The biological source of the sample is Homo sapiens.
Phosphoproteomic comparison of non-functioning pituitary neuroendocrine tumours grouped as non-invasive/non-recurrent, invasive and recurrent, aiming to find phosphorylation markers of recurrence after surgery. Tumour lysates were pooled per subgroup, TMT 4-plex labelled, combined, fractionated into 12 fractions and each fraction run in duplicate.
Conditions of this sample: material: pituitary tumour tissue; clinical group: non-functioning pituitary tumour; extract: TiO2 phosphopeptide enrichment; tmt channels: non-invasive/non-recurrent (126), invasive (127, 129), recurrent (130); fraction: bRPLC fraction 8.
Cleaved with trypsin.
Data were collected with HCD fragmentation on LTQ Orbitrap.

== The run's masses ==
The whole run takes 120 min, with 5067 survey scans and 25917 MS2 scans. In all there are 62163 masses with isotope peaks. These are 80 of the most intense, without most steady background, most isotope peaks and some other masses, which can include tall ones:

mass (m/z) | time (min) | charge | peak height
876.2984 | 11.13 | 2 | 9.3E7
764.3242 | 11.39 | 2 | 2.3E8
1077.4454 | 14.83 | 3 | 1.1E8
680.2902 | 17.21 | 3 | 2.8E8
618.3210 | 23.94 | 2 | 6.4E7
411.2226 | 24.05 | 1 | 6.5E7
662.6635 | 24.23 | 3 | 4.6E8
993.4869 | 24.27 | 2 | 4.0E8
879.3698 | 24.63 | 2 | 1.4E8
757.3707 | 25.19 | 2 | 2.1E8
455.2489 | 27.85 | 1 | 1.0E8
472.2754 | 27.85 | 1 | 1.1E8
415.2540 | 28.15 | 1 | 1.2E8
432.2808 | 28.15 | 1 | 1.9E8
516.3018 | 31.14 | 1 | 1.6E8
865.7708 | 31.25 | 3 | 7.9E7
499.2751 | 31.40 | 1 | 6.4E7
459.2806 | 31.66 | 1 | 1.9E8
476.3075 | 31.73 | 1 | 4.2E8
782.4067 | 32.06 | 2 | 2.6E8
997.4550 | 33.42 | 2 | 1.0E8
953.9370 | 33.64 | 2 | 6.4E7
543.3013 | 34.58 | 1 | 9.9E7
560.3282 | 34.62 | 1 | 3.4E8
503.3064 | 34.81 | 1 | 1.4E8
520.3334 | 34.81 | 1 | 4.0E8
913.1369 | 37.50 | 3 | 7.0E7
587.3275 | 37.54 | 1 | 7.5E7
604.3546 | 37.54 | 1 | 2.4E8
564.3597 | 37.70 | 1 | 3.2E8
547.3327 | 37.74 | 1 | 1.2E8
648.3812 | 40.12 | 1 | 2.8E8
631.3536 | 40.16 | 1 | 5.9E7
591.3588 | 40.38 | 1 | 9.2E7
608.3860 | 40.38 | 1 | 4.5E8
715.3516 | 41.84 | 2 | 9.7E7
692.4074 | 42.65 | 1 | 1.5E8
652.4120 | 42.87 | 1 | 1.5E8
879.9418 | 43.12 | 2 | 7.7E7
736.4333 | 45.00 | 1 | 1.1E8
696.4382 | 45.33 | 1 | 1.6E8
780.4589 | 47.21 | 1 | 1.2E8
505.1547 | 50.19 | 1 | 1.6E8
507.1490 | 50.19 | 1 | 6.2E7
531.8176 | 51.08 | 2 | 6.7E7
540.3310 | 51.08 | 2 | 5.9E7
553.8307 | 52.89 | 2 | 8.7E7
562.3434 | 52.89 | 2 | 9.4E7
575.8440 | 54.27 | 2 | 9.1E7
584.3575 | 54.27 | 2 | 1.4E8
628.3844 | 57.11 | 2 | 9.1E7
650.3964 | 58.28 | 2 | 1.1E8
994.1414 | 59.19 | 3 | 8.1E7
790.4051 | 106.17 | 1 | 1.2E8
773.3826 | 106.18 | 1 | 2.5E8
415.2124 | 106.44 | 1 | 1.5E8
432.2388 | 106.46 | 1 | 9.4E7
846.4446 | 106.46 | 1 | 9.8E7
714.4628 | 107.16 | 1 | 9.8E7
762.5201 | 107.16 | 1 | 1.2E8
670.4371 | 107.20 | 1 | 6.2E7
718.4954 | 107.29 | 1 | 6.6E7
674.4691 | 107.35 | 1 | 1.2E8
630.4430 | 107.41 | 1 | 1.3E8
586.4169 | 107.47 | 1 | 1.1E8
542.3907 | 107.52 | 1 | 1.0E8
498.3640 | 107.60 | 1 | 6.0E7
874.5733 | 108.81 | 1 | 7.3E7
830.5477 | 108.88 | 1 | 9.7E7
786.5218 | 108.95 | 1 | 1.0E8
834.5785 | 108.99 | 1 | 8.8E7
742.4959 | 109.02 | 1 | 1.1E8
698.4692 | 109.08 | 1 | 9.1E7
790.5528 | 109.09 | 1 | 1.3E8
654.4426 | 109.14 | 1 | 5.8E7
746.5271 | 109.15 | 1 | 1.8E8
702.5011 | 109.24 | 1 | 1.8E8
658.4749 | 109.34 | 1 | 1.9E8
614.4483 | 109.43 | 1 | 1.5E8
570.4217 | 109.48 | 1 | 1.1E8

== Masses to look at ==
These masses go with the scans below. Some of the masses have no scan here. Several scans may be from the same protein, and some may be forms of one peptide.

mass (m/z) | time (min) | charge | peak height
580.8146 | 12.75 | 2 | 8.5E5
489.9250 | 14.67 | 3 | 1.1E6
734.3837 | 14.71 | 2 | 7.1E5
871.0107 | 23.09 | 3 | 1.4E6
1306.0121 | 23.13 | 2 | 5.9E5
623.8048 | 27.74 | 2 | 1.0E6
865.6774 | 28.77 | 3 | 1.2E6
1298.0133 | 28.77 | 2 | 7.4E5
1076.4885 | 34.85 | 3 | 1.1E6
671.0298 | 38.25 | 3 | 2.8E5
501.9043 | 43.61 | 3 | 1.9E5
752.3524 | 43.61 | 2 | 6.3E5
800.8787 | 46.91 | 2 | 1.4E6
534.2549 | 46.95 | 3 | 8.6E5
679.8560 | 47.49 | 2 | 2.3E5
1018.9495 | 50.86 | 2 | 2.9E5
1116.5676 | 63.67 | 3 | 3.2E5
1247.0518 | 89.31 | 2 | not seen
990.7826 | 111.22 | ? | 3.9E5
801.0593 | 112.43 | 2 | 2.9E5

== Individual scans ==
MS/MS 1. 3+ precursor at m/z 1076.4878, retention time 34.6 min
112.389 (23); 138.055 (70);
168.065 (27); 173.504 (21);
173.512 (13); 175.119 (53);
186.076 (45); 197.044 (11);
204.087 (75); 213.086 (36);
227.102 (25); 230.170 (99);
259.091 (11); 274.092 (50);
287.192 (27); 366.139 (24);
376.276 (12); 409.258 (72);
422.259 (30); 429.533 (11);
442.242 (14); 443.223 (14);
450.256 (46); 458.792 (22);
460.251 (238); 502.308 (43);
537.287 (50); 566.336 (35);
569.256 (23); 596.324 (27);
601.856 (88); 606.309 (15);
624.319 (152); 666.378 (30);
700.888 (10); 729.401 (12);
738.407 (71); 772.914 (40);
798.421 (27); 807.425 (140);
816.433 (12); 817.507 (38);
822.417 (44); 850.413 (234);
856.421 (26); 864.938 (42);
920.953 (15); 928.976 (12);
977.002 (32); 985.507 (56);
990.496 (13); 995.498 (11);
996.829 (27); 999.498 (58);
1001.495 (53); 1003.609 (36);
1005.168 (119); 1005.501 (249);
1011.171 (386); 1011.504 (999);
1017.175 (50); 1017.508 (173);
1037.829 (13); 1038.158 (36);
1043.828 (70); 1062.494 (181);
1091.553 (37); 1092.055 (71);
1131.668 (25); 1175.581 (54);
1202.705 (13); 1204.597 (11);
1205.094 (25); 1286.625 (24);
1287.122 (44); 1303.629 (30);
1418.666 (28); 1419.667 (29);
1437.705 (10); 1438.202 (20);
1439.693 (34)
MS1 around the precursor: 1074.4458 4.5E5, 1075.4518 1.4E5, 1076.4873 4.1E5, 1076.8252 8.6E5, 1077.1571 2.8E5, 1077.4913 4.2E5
Fragment assignments: 175.119 is y1, 460.251 is y4, 817.507 is y5, 409.258 is y5++, 458.792 is y6++, 1003.609 is y7, 502.308 is y7++, 1131.668 is y8, 566.336 is y8++, 1202.705 is y9, 601.856 is y9++, 666.378 is y10++, 287.192 is b1, 450.256 is b2, 537.287 is b3, 624.319 is b4, 850.413 is b6, 1062.494 is b8, 1175.581 is b9, 1303.629 is b10, 1418.666 is b11, 442.242 is y4-H2O, 443.223 is y4-NH3, 700.888 is y11-H3PO4++, 729.401 is y12-H3PO4++, 772.914 is y13-H3PO4++, 856.421 is y14-H3PO4++, 606.309 is b4-H2O, 422.259 is a2, 596.324 is a4, 822.417 is a6, 1043.828 is parent-H3PO4+++, 569.256 is internal-PDIQD, 230.170 is tag ion, 1419.667 is b11 isotope
Possible peptides:
1) [TMT6plex]-GYSSPEPDIQDS[Phospho]SGS[Phospho]EAQSVK[TMT6plex]PSTR (75%)
2) [TMT6plex]-GYSSPEPDIQDS[Phospho]S[Phospho]GSEAQSVK[TMT6plex]PSTR (15%)
3) [TMT6plex]-GYSSPEPDIQDSS[Phospho]GS[Phospho]EAQSVK[TMT6plex]PSTR (10%)
Same sequence; the site is what is uncertain.
Source protein: Oxysterol-binding protein-related protein 8 (OSBPL8, Q9BZF1)

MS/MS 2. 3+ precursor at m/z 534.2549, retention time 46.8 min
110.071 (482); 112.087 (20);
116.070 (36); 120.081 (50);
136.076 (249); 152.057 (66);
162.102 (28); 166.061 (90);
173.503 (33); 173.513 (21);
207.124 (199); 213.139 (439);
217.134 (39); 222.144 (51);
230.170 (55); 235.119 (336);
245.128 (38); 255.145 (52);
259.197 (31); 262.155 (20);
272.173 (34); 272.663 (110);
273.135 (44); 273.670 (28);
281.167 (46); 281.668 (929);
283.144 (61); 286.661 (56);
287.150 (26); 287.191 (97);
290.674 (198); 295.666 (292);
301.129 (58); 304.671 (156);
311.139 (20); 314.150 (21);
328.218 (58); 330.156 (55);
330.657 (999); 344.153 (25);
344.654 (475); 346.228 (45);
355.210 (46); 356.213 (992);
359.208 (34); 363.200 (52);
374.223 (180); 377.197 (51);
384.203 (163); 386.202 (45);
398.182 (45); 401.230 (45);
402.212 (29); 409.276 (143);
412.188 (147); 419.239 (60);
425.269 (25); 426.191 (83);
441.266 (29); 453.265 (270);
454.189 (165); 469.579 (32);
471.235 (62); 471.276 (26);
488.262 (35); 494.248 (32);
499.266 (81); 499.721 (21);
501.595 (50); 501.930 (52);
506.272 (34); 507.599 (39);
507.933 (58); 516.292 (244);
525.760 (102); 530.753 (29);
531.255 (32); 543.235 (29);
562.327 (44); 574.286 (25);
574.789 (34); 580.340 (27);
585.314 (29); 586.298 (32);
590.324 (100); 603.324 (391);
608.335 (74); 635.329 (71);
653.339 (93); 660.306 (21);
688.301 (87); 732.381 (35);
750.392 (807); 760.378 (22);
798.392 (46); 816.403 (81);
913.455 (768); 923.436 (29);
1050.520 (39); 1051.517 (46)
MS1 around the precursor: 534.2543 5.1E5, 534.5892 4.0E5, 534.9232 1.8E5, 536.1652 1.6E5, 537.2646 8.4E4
Fragment assignments: 116.070 is y1, 272.173 is y2, 419.239 is y3, 516.292 is y4, 603.324 is y5, 750.392 is y6, 913.455 is y7, 1050.520 is y8, 525.760 is y8++, 574.286 is y9++, 287.191 is b1, 454.189 is b2, 688.301 is b4, 344.654 is b4++, 499.721 is b6++, 543.235 is b7++, 255.145 is y2-NH3, 401.230 is y3-H2O, 402.212 is y3-NH3, 499.266 is y4-NH3, 585.314 is y5-H2O, 586.298 is y5-NH3, 732.381 is y6-H2O, 356.213 is b2-H3PO4, 453.265 is b3-H3PO4, 590.324 is b4-H3PO4, 295.666 is b4-H3PO4++, 377.197 is b5-H3PO4++, 494.248 is b7-H3PO4++, 259.197 is a1, 660.306 is a4, 501.595 is parent-H3PO4+++, 207.124 is internal-PH-CO, 217.134 is internal-PF-CO, 235.119 is internal-PH, 245.128 is internal-PF, 273.135 is internal-HY-CO, 283.144 is internal-YF-CO, 301.129 is internal-HY, 311.139 is internal-YF, 398.182 is internal-PHY, 488.262 is internal-SPFR, 110.071 is Imm-H, 112.087 is Imm-R-NH3, 120.081 is Imm-F, 136.076 is Imm-Y, 230.170 is tag ion, 501.930 is parent-H3PO4+++ isotope, 574.789 is y9++ isotope, 1051.517 is y8 isotope
Possible peptides:
1) [TMT6plex]-GS[Phospho]PHYFSPFRP (99%)
Source protein: Serine/arginine-rich splicing factor 9 (SRSF9, Q13242)

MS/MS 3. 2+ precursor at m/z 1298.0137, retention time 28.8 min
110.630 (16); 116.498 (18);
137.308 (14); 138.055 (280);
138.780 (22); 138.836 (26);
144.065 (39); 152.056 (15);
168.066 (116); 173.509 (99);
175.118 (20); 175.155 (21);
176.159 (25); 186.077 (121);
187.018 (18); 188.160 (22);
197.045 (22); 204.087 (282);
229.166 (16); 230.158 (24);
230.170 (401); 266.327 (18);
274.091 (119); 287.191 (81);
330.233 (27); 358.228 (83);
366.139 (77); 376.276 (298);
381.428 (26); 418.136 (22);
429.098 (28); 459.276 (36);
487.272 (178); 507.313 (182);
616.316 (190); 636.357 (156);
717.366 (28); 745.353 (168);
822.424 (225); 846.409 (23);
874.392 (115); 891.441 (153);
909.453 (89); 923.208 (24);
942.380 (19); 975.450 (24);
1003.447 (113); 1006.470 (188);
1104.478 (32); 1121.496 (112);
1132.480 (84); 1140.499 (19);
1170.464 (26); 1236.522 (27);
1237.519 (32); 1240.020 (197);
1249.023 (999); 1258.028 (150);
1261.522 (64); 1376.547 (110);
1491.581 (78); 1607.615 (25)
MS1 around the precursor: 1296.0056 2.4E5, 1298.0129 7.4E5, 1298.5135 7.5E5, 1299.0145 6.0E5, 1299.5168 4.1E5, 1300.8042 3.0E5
Fragment assignments: 376.276 is y1, 507.313 is y2, 636.357 is y3, 822.424 is y5, 287.191 is b1, 358.228 is b2, 487.272 is b3, 616.316 is b4, 745.353 is b5, 874.392 is b6, 1003.447 is b7, 1132.480 is b8, 1261.522 is b9, 1376.547 is b10, 1491.581 is b11, 891.441 is y6-H3PO4, 1006.470 is y7-H3PO4, 1121.496 is y8-H3PO4, 1236.522 is y9-H3PO4, 330.233 is a2, 459.276 is a3, 975.450 is a7, 1249.023 is parent-H3PO4++, 230.170 is tag ion, 1237.519 is y9-H3PO4 isotope
Possible peptides:
1) [TMT6plex]-GAEEEEEEEDDDS[Phospho]GEEMK[TMT6plex] (99%)
Source protein: Dematin (DMTN, Q08495)

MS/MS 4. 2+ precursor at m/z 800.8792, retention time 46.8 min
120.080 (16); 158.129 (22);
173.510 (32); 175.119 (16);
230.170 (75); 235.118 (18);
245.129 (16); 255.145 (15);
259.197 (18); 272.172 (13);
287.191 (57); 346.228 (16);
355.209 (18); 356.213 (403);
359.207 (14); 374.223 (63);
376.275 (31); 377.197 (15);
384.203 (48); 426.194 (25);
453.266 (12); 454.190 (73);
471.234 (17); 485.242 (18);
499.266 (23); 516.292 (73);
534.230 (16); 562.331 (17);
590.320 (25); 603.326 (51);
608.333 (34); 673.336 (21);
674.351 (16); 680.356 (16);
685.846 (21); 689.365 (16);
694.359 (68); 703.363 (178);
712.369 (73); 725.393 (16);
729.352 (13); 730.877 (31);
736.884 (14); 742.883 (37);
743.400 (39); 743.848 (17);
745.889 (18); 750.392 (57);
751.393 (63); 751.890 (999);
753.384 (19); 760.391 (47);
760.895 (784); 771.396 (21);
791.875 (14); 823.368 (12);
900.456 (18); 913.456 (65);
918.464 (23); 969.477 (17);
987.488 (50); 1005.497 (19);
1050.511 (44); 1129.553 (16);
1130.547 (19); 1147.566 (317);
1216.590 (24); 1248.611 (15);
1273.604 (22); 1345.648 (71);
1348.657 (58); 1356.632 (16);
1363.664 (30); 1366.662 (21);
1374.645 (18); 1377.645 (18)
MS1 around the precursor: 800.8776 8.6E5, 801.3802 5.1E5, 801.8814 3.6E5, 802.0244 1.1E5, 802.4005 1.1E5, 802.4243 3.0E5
The same neutral mass as scan 2, in a different charge state and at about the same time. The peaks in common include scan 2's b1, b2, y2, y4, y5, y6, y7 and y8.
Fragment assignments: 272.172 is y2, 516.292 is y4, 603.326 is y5, 750.392 is y6, 913.456 is y7, 1050.511 is y8, 1147.566 is y9, 287.191 is b1, 454.190 is b2, 255.145 is y2-NH3, 499.266 is y4-NH3, 1129.553 is y9-H2O, 1130.547 is y9-NH3, 1216.590 is y10-H3PO4, 356.213 is b2-H3PO4, 453.266 is b3-H3PO4, 590.320 is b4-H3PO4, 753.384 is b5-H3PO4, 377.197 is b5-H3PO4++, 900.456 is b6-H3PO4, 987.488 is b7-H3PO4, 534.230 is b7-H2O++, 694.359 is b10-H3PO4++, 259.197 is a1, 751.890 is parent-H3PO4++, 791.875 is parent-H2O++, 235.118 is internal-PH, 245.129 is internal-PF, 120.080 is Imm-F, 230.170 is tag ion
Possible peptides:
1) [TMT6plex]-GS[Phospho]PHYFSPFRP (99%)
Source protein: Serine/arginine-rich splicing factor 9 (SRSF9, Q13242)

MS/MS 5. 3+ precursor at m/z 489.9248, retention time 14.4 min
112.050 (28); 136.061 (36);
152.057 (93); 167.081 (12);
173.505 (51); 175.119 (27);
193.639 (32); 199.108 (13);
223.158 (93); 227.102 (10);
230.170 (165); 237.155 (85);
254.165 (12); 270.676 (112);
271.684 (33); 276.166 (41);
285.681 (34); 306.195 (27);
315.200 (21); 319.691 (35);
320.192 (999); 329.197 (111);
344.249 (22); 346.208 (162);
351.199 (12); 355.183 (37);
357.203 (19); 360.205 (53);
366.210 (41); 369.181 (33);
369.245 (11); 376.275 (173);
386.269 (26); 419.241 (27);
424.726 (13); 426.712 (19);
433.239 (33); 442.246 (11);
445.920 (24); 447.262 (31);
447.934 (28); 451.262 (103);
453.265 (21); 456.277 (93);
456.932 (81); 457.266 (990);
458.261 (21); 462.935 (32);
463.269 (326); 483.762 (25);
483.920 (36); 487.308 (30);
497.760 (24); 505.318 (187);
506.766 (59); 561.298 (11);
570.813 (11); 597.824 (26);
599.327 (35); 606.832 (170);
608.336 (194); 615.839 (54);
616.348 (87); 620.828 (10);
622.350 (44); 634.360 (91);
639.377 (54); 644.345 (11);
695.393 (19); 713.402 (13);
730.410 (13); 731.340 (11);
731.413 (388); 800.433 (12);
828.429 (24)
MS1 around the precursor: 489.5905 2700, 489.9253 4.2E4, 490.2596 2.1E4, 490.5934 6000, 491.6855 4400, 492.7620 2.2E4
Fragment assignments: 376.275 is y1, 505.318 is y2, 634.360 is y3, 731.413 is y4, 366.210 is y4++, 386.269 is b1, 193.639 is b1++, 237.155 is b2++, 285.681 is b3++, 369.181 is b4++, 487.308 is y2-H2O, 616.348 is y3-H2O, 713.402 is y4-H2O, 357.203 is y4-H2O++, 800.433 is y5-H3PO4, 456.277 is b2-NH3, 639.377 is b4-H3PO4, 320.192 is b4-H3PO4++, 433.239 is b6-H3PO4++, 497.760 is b7-H3PO4++, 457.266 is parent-H3PO4+++, 483.920 is parent-H2O+++, 199.108 is internal-PE-CO, 227.102 is internal-PE, 230.170 is tag ion
Possible peptides:
1) [TMT6plex]-RSPS[Phospho]PEEK[TMT6plex] (99%)
Source protein: DnaJ homolog subfamily B member 2 (DNAJB2, P25686)

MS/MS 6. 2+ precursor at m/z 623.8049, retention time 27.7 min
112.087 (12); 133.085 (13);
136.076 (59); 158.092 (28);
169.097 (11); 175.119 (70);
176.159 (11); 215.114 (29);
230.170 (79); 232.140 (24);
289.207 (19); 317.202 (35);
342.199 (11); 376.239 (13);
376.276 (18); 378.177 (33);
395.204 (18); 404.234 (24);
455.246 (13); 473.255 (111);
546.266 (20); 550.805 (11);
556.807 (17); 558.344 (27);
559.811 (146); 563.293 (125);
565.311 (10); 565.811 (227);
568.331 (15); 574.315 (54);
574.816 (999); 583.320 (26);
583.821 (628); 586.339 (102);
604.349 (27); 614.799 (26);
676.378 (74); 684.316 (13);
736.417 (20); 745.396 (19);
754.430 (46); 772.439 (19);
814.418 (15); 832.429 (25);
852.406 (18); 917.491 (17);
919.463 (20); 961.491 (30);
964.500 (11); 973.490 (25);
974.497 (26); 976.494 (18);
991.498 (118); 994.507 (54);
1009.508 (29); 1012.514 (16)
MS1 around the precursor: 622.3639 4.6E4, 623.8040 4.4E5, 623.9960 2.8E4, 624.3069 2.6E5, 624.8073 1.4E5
Fragment assignments: 175.119 is y1, 232.140 is y2, 395.204 is y3, 563.293 is y5, 676.378 is y6, 317.202 is b1, 404.234 is b2, 684.316 is b4, 852.406 is b6, 158.092 is y1-NH3, 215.114 is y2-NH3, 378.177 is y3-NH3, 546.266 is y5-NH3, 745.396 is y7-H3PO4, 832.429 is y8-H3PO4, 473.255 is b3-H3PO4, 586.339 is b4-H3PO4, 754.430 is b6-H3PO4, 917.491 is b7-H3PO4, 289.207 is a1, 376.239 is a2, 574.816 is parent-H3PO4++, 614.799 is parent-H2O++, 169.097 is internal-PA, 112.087 is Imm-R-NH3, 136.076 is Imm-Y, 230.170 is tag ion
Possible peptides:
1) [TMT6plex]-SSS[Phospho]LPAYGR (98%)
Source protein: Dematin (DMTN, Q08495)

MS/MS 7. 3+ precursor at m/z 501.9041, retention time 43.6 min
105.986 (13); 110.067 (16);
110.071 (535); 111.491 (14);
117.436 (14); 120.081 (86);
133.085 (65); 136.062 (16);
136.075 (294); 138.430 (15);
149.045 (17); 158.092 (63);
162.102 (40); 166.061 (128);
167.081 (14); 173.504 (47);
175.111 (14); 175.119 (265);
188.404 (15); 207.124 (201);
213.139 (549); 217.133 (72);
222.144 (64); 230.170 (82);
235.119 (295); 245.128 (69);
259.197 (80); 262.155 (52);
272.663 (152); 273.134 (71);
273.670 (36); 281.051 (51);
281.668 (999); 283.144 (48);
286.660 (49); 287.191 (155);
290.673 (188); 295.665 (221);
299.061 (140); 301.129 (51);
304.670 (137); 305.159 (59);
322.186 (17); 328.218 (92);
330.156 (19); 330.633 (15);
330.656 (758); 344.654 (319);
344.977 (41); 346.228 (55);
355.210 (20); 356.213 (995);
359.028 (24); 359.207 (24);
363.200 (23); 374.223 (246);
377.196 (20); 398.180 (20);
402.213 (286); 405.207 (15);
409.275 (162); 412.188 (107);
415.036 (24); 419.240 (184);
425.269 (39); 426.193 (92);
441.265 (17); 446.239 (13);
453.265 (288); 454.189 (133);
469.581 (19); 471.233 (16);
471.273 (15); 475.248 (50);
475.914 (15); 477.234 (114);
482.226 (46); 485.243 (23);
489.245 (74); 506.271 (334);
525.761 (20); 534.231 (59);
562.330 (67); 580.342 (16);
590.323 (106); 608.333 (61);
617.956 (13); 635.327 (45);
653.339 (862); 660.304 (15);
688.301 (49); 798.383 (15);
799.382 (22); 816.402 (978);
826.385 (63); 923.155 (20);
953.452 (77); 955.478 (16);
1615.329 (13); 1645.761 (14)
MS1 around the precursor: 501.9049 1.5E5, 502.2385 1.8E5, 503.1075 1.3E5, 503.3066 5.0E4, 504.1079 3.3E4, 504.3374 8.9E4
Against scan 2, the neutral mass is about 97.05 Da lighter. Recurring here: scan 2's b1, b2, b4 and b4++. Shifted by that mass: that scan's y2 to 175.119 (y1 here), y3 to 322.186 (y2 here), y4 to 419.240 (y3 here), y5 to 506.271 (y4 here), y6 to 653.339 (y5 here).
Fragment assignments: 175.119 is y1, 322.186 is y2, 419.240 is y3, 506.271 is y4, 653.339 is y5, 816.402 is y6, 477.234 is y7++, 525.761 is y8++, 287.191 is b1, 454.189 is b2, 688.301 is b4, 344.654 is b4++, 158.092 is y1-NH3, 305.159 is y2-NH3, 402.213 is y3-NH3, 489.245 is y4-NH3, 245.128 is y4-NH3++, 635.327 is y5-H2O, 799.382 is y6-NH3, 356.213 is b2-H3PO4, 453.265 is b3-H3PO4, 590.323 is b4-H3PO4, 295.665 is b4-H3PO4++, 377.196 is b5-H3PO4++, 534.231 is b7-H2O++, 259.197 is a1, 660.304 is a4, 207.124 is internal-PH-CO, 235.119 is internal-PH, 273.134 is internal-HY-CO, 301.129 is internal-HY, 398.180 is internal-PHY, 110.071 is Imm-H, 120.081 is Imm-F, 136.075 is Imm-Y, 230.170 is tag ion
Possible peptides:
1) [TMT6plex]-GS[Phospho]PHYFSPFR (99%)
Source protein: Serine/arginine-rich splicing factor 9 (SRSF9, Q13242)

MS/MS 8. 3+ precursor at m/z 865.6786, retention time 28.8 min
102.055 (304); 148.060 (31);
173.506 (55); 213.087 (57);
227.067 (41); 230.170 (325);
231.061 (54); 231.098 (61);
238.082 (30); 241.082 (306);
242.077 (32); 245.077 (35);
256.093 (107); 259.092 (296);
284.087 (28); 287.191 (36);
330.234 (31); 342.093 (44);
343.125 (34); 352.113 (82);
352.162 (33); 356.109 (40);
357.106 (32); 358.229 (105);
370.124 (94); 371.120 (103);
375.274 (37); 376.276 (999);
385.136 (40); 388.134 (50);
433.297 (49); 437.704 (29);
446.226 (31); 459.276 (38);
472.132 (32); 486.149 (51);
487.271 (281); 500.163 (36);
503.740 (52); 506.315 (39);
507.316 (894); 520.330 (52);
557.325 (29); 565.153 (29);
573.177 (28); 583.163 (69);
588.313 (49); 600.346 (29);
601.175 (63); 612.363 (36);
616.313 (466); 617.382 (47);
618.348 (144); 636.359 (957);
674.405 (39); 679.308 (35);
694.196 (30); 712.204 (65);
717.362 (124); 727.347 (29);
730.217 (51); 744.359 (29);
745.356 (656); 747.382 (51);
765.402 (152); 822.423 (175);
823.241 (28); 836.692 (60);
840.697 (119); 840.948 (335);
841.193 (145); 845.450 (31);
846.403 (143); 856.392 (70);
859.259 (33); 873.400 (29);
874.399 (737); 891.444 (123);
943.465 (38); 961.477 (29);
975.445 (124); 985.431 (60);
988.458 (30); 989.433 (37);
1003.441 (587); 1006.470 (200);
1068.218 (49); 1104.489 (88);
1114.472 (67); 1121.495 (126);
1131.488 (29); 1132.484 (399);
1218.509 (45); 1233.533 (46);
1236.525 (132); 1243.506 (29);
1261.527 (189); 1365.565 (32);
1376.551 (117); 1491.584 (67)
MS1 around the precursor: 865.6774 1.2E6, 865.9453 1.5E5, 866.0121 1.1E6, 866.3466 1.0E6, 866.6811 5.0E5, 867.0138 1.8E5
The same neutral mass as scan 3, in a different charge state and at about the same time. Recurring here: that scan's b8, b9, b10, b11, y1, y2, y3 and y5.
Fragment assignments: 376.276 is y1, 507.316 is y2, 636.359 is y3, 765.402 is y4, 822.423 is y5, 287.191 is b1, 358.229 is b2, 487.271 is b3, 616.313 is b4, 745.356 is b5, 874.399 is b6, 1003.441 is b7, 1132.484 is b8, 1261.527 is b9, 1376.551 is b10, 1491.584 is b11, 618.348 is y3-H2O, 891.444 is y6-H3PO4, 446.226 is y6-H3PO4++, 1006.470 is y7-H3PO4, 503.740 is y7-H3PO4++, 1121.495 is y8-H3PO4, 1236.525 is y9-H3PO4, 1365.565 is y10-H3PO4, 727.347 is b5-H2O, 856.392 is b6-H2O, 985.431 is b7-H2O, 1114.472 is b8-H2O, 1243.506 is b9-H2O, 330.234 is a2, 459.276 is a3, 717.362 is a5, 846.403 is a6, 975.445 is a7, 1104.489 is a8, 1233.533 is a9, 227.067 is internal-ED-H2O, 231.061 is internal-DD, 231.098 is internal-EE-CO, 241.082 is internal-EE-H2O, 245.077 is internal-ED, 259.092 is internal-EE, 370.124 is internal-EEE-H2O, 388.134 is internal-EEE, 102.055 is Imm-E, 230.170 is tag ion
Possible peptides:
1) [TMT6plex]-GAEEEEEEEDDDS[Phospho]GEEMK[TMT6plex] (99%)
Source protein: Dematin (DMTN, Q08495)

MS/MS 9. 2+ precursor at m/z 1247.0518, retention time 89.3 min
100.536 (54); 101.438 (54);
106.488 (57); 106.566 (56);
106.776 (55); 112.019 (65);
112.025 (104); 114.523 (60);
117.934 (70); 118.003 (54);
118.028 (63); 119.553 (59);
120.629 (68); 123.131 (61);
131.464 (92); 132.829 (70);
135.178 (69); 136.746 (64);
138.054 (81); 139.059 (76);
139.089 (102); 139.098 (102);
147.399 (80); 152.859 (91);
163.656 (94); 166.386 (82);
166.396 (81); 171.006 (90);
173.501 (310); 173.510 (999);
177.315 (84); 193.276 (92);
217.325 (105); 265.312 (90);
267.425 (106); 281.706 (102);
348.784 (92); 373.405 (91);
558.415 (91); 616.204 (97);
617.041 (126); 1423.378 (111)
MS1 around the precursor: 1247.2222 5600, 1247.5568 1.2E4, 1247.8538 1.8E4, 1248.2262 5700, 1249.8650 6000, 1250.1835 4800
Fragment assignments: -
Possible peptides: no peptide assigned

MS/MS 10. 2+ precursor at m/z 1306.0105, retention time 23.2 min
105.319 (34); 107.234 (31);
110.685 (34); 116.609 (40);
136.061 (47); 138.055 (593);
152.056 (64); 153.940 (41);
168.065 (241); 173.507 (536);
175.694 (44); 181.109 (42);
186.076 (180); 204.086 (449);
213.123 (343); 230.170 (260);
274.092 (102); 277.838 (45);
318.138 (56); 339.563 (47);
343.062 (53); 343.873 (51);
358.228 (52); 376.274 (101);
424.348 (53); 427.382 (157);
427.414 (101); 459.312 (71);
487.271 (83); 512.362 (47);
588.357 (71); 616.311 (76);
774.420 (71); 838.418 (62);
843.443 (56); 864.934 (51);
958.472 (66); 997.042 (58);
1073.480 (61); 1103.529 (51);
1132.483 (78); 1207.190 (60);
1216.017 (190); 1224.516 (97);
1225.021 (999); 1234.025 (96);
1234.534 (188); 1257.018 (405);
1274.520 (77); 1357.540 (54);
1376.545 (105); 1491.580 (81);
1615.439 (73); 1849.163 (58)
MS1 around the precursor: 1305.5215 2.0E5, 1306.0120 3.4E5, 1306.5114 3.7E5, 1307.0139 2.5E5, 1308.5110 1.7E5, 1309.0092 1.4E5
Relative to scan 8, this peptide measures about 15.99 Da heavier. Recurring here: scan 8's b2, b3, b4, b8, b10, b11 and y1. Shifted by that mass: that scan's y5 to 838.418.
Fragment assignments: 376.274 is y1, 838.418 is y5, 358.228 is b2, 487.271 is b3, 616.311 is b4, 1132.483 is b8, 1376.545 is b10, 1491.580 is b11, 459.312 is y2-CH4SO, 588.357 is y3-CH4SO, 774.420 is y5-CH4SO, 1257.018 is parent-H3PO4++, 230.170 is tag ion
Possible peptides:
1) [TMT6plex]-GAEEEEEEEDDDS[Phospho]GEEM[Oxidation]K[TMT6plex] (90%)
Source protein: Dematin (DMTN, Q08495)

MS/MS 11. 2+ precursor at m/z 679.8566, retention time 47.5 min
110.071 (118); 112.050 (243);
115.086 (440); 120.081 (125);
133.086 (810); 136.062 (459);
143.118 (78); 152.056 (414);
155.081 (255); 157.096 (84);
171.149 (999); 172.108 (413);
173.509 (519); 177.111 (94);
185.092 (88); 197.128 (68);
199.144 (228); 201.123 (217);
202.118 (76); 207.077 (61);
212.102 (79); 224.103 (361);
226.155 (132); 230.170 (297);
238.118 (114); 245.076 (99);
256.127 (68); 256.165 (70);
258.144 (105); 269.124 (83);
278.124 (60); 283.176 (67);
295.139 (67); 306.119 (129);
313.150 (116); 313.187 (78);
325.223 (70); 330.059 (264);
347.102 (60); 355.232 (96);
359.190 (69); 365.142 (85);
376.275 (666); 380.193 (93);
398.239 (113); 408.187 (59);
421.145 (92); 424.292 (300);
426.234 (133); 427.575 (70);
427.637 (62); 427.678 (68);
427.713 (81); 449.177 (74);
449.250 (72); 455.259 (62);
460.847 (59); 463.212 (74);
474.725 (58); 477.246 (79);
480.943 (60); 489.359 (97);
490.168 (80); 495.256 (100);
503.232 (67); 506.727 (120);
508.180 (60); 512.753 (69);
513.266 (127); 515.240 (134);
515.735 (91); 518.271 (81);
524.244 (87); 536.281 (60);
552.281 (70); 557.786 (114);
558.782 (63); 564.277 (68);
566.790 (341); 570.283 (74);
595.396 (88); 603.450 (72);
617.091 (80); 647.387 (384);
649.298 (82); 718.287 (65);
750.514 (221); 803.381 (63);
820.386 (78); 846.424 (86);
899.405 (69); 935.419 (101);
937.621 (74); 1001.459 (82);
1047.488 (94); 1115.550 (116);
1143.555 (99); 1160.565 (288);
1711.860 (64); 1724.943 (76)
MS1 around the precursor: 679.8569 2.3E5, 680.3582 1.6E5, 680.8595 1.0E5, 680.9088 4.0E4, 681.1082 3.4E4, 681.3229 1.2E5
Fragment assignments: -
Possible peptides: none found

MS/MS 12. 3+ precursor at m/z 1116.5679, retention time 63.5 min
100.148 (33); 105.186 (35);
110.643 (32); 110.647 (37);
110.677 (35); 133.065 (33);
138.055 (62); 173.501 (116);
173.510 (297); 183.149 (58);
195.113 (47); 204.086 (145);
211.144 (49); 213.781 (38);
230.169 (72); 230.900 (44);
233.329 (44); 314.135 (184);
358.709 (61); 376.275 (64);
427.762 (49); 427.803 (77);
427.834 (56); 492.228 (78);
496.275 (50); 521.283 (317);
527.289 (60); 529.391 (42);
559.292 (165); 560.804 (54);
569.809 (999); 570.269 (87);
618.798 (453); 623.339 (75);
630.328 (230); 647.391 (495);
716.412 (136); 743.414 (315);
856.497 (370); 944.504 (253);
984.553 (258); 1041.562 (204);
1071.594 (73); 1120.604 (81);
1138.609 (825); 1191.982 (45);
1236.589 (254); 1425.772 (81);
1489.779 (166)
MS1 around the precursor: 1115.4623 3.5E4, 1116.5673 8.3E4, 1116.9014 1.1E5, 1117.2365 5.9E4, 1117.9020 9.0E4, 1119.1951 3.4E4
Fragment assignments: 376.275 is y1, 647.391 is y4, 570.269 is y8++, 1236.589 is y9, 618.798 is y9++, 559.292 is b3, 630.328 is b4, 743.414 is b5, 856.497 is b6, 984.553 is b7, 1071.594 is b8, 1489.779 is b12, 716.412 is y5-H3PO4, 358.709 is y5-H3PO4++, 944.504 is y7-H3PO4, 1041.562 is y8-H3PO4, 521.283 is y8-H3PO4++, 1138.609 is y9-H3PO4, 569.809 is y9-H3PO4++, 1425.772 is b12-CH4SO, 183.149 is internal-PI-CO, 195.113 is internal-PP, 211.144 is internal-PI, 314.135 is internal-PES, 623.339 is internal-PESPIV, 230.169 is tag ion
Possible peptides:
1) [TMT6plex]-EAEALLQSM[Oxidation]GLTPESPIVPPPMS[Phospho]PSSK[TMT6plex] (99%)
Source protein: Isoform 2B of Cytoplasmic dynein 1 intermediate chain 2 (DYNC1I2, Q13409-2)

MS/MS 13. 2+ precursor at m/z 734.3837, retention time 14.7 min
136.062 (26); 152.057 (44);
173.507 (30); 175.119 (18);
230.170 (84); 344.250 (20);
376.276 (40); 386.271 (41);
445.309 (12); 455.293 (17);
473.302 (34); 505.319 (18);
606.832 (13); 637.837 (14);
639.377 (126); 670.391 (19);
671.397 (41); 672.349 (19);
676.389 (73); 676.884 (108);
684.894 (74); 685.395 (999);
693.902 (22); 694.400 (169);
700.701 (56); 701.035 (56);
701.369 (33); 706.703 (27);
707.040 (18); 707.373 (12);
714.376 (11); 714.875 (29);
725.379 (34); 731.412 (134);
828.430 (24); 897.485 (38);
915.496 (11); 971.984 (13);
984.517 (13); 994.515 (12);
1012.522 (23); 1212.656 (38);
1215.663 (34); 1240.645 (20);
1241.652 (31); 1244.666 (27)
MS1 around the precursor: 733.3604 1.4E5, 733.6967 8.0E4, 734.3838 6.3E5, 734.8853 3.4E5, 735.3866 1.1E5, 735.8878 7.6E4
Same neutral mass as scan 5, in a different charge state and at about the same time. Shared peaks include scan 5's b1, y1, y2 and y4.
Fragment assignments: 376.276 is y1, 505.319 is y2, 731.412 is y4, 386.271 is b1, 473.302 is b2, 897.485 is y6-H3PO4, 984.517 is y7-H3PO4, 455.293 is b2-H2O, 639.377 is b4-H3PO4, 994.515 is b7-H3PO4, 445.309 is a2, 685.395 is parent-H3PO4++, 725.379 is parent-H2O++, 230.170 is tag ion
Possible peptides:
1) [TMT6plex]-RSPS[Phospho]PEEK[TMT6plex] (80%)
2) [TMT6plex]-RS[Phospho]PSPEEK[TMT6plex] (20%)
Same sequence; the site is what is uncertain.
Source protein: DnaJ homolog subfamily B member 2 (DNAJB2, P25686)

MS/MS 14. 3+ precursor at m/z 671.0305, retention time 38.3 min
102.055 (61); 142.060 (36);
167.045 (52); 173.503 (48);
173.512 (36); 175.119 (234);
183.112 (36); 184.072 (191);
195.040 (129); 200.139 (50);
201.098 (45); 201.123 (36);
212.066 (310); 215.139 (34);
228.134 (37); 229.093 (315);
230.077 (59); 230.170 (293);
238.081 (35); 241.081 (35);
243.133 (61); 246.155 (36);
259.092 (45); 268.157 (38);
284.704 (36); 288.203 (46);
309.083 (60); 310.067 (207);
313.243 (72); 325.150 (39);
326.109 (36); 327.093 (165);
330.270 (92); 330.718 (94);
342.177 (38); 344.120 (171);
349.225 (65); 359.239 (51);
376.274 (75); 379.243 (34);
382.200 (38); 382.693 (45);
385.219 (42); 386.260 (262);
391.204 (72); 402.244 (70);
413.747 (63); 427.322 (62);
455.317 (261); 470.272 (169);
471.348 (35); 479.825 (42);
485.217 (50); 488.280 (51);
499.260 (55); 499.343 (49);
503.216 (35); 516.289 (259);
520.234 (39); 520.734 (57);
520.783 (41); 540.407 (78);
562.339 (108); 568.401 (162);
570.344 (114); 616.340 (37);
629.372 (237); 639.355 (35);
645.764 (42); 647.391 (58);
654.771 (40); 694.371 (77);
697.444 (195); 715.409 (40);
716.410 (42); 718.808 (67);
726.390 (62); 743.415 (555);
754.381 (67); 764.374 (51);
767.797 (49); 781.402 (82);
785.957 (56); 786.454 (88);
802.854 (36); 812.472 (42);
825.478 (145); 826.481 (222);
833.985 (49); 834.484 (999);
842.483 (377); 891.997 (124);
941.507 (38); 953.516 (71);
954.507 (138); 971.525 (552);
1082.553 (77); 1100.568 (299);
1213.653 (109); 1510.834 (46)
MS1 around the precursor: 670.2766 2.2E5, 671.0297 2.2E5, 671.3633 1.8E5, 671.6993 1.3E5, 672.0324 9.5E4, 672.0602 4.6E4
Fragment assignments: 175.119 is y1, 288.203 is y2, 402.244 is y3, 516.289 is y4, 629.372 is y5, 743.415 is y6, 842.483 is y7, 971.525 is y8, 1100.568 is y9, 1213.653 is y10, 785.957 is y11++, 834.484 is y12++, 891.997 is y13++, 229.093 is b2, 344.120 is b3, 520.783 is b7++, 385.219 is y3-NH3, 499.260 is y4-NH3, 726.390 is y6-NH3, 953.516 is y8-H2O, 954.507 is y8-NH3, 1082.553 is y9-H2O, 825.478 is y12-H2O++, 212.066 is b2-NH3, 326.109 is b3-H2O, 327.093 is b3-NH3, 781.402 is b5-NH3, 391.204 is b5-NH3++, 201.098 is a2, 200.139 is internal-NL-CO, 215.139 is internal-LE-CO, 228.134 is internal-NL, 230.077 is internal-ND, 241.081 is internal-EE-H2O, 243.133 is internal-LE, 259.092 is internal-EE, 342.177 is internal-NLN, 427.322 is internal-PK[TMT6plex]-CO, 455.317 is internal-PK[TMT6plex], 471.348 is internal-K[TMT6plex]L, 568.401 is internal-PK[TMT6plex]L, 570.344 is internal-DPK[TMT6plex], 697.444 is internal-PK[TMT6plex]LE, 826.481 is internal-PK[TMT6plex]LEE, 102.055 is Imm-E, 230.170 is tag ion, 786.454 is y11++ isotope
Possible peptides:
1) NNDPK[TMT6plex]LEEVNLNNIR (99%)
Source protein: Tropomodulin-1 (TMOD1, P28289)

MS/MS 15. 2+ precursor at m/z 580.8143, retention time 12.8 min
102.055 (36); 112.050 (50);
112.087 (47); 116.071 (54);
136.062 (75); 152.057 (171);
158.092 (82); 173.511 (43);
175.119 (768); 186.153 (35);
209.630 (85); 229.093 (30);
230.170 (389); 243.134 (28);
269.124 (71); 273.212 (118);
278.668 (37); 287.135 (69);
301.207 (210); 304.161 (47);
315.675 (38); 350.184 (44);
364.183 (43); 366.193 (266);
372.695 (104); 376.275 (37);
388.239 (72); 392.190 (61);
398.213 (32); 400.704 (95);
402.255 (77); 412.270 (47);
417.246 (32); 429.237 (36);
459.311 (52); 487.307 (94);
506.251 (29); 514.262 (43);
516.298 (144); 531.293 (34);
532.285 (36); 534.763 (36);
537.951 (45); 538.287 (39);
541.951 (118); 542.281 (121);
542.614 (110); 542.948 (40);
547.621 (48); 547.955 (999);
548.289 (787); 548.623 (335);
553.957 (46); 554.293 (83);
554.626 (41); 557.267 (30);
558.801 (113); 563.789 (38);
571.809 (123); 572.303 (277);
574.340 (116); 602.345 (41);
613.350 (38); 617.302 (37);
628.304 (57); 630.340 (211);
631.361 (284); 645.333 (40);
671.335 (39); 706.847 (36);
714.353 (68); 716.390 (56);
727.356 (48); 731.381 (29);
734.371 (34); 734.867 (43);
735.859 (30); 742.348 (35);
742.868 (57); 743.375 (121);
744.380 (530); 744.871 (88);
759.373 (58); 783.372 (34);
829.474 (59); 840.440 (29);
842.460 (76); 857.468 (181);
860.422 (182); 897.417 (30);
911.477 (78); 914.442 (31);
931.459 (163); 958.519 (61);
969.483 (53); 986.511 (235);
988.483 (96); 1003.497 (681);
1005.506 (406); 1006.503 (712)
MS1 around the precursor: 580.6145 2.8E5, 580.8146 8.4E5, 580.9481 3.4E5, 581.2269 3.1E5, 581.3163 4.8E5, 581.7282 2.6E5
Fragment assignments: 175.119 is y1, 304.161 is y2, 417.246 is y3, 531.293 is y4, 645.333 is y5, 759.373 is y6, 860.422 is y7, 301.207 is b1, 402.255 is b2, 516.298 is b3, 630.340 is b4, 744.380 is b5, 857.468 is b6, 986.511 is b7, 158.092 is y1-NH3, 287.135 is y2-NH3, 514.262 is y4-NH3, 628.304 is y5-NH3, 742.348 is y6-NH3, 727.356 is b5-NH3, 840.440 is b6-NH3, 969.483 is b7-NH3, 273.212 is a1, 602.345 is a4, 716.390 is a5, 829.474 is a6, 958.519 is a7, 571.809 is parent-H2O++, 572.303 is parent-NH3++, 102.055 is Imm-E, 112.087 is Imm-R-NH3, 230.170 is tag ion
Possible peptides:
1) [TMT6plex]-ATNNNLER (99%)
Source protein: Ubiquitin carboxyl-terminal hydrolase 13 (USP13, Q92995)

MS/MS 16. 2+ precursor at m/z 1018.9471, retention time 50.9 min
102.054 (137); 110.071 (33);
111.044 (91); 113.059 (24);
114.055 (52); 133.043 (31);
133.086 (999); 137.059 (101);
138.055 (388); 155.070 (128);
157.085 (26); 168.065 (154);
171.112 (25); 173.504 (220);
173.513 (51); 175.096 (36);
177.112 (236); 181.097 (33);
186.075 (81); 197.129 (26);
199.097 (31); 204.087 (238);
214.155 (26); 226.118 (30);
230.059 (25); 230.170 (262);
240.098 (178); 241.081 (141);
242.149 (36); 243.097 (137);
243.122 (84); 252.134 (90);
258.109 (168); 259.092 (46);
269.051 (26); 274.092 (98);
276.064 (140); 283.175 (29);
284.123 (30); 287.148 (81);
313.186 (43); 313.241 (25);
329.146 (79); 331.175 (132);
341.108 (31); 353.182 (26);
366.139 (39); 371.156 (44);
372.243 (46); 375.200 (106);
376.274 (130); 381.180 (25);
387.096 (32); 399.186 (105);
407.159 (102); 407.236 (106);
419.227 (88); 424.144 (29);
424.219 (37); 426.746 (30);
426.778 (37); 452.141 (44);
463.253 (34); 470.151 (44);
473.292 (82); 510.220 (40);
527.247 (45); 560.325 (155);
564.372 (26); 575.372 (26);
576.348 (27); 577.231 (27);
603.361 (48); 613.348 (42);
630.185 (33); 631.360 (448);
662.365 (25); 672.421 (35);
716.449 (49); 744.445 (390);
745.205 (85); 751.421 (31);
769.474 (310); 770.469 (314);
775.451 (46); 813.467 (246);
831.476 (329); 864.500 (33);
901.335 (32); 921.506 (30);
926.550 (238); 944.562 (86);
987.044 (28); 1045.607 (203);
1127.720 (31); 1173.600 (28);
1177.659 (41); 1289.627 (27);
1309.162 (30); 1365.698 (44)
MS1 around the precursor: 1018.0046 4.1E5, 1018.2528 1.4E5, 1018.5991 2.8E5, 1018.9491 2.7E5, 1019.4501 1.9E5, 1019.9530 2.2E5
Fragment assignments: 407.159 is y3, 372.243 is b2, 473.292 is b3, 560.325 is b4, 631.360 is b5, 744.445 is b6, 831.476 is b7, 944.562 is b8, 1045.607 is b9, 613.348 is b5-H2O, 813.467 is b7-H2O, 926.550 is b8-H2O, 716.449 is a6, 102.054 is Imm-E, 133.043 is Imm-C(cam), 230.170 is tag ion
Possible peptides:
1) [TMT6plex]-AATSAISITSSDS[Phospho]EC[Carbamidomethyl]DI (40%)
2) [TMT6plex]-AATSAISITSS[Phospho]DSEC[Carbamidomethyl]DI (35%)
3) [TMT6plex]-AATSAISITS[Phospho]SDSEC[Carbamidomethyl]DI (25%)
Same sequence; the site is what is uncertain.
Source protein: Homeobox protein SIX6 (SIX6, O95475)

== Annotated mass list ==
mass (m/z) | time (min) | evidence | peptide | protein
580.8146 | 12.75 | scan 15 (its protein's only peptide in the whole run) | [TMT6plex]-ATNNNLER | USP13 (rests on one peptide)
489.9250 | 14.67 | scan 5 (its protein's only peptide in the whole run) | [TMT6plex]-RSPS[Phospho]PEEK[TMT6plex] | DNAJB2 (rests on one peptide)
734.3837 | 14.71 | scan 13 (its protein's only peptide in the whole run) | [TMT6plex]-RSPS[Phospho]PEEK[TMT6plex] (site uncertain) | DNAJB2 (rests on one peptide)
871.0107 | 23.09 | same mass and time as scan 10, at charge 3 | [TMT6plex]-GAEEEEEEEDDDS[Phospho]GEEM[Oxidation]K[TMT6plex] | DMTN
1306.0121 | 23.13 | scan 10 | [TMT6plex]-GAEEEEEEEDDDS[Phospho]GEEM[Oxidation]K[TMT6plex] | DMTN
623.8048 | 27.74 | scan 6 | [TMT6plex]-SSS[Phospho]LPAYGR | DMTN
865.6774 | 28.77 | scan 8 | [TMT6plex]-GAEEEEEEEDDDS[Phospho]GEEMK[TMT6plex] | DMTN
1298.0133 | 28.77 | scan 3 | [TMT6plex]-GAEEEEEEEDDDS[Phospho]GEEMK[TMT6plex] | DMTN
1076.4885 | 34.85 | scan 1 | [TMT6plex]-GYSSPEPDIQDS[Phospho]SGS[Phospho]EAQSVK[TMT6plex]PSTR (site uncertain) | OSBPL8
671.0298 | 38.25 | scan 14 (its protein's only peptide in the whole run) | NNDPK[TMT6plex]LEEVNLNNIR | TMOD1 (rests on one peptide)
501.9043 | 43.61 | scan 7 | [TMT6plex]-GS[Phospho]PHYFSPFR | SRSF9
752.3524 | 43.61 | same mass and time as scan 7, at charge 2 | [TMT6plex]-GS[Phospho]PHYFSPFR | SRSF9
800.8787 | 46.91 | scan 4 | [TMT6plex]-GS[Phospho]PHYFSPFRP | SRSF9
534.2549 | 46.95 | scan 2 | [TMT6plex]-GS[Phospho]PHYFSPFRP | SRSF9
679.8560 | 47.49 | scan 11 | unknown | -
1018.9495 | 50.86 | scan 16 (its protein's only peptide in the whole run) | [TMT6plex]-AATSAISITSSDS[Phospho]EC[Carbamidomethyl]DI (site uncertain) | SIX6 (rests on one peptide)
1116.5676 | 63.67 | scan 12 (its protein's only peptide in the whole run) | [TMT6plex]-EAEALLQSM[Oxidation]GLTPESPIVPPPMS[Phospho]PSSK[TMT6plex] | DYNC1I2 (rests on one peptide)
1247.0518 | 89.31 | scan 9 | unknown | -
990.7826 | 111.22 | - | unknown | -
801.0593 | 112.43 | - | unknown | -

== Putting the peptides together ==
- Scans 2, 4 and 7: 2 peptides of Serine/arginine-rich splicing factor 9 (SRSF9, Q13242). These scans cover residues 210-220 of its 221 residues.
- Scans 3, 6, 8 and 10: 2 peptides of Dematin (DMTN, Q08495). These scans cover residues 214-231 and 287-295 of its 405 residues.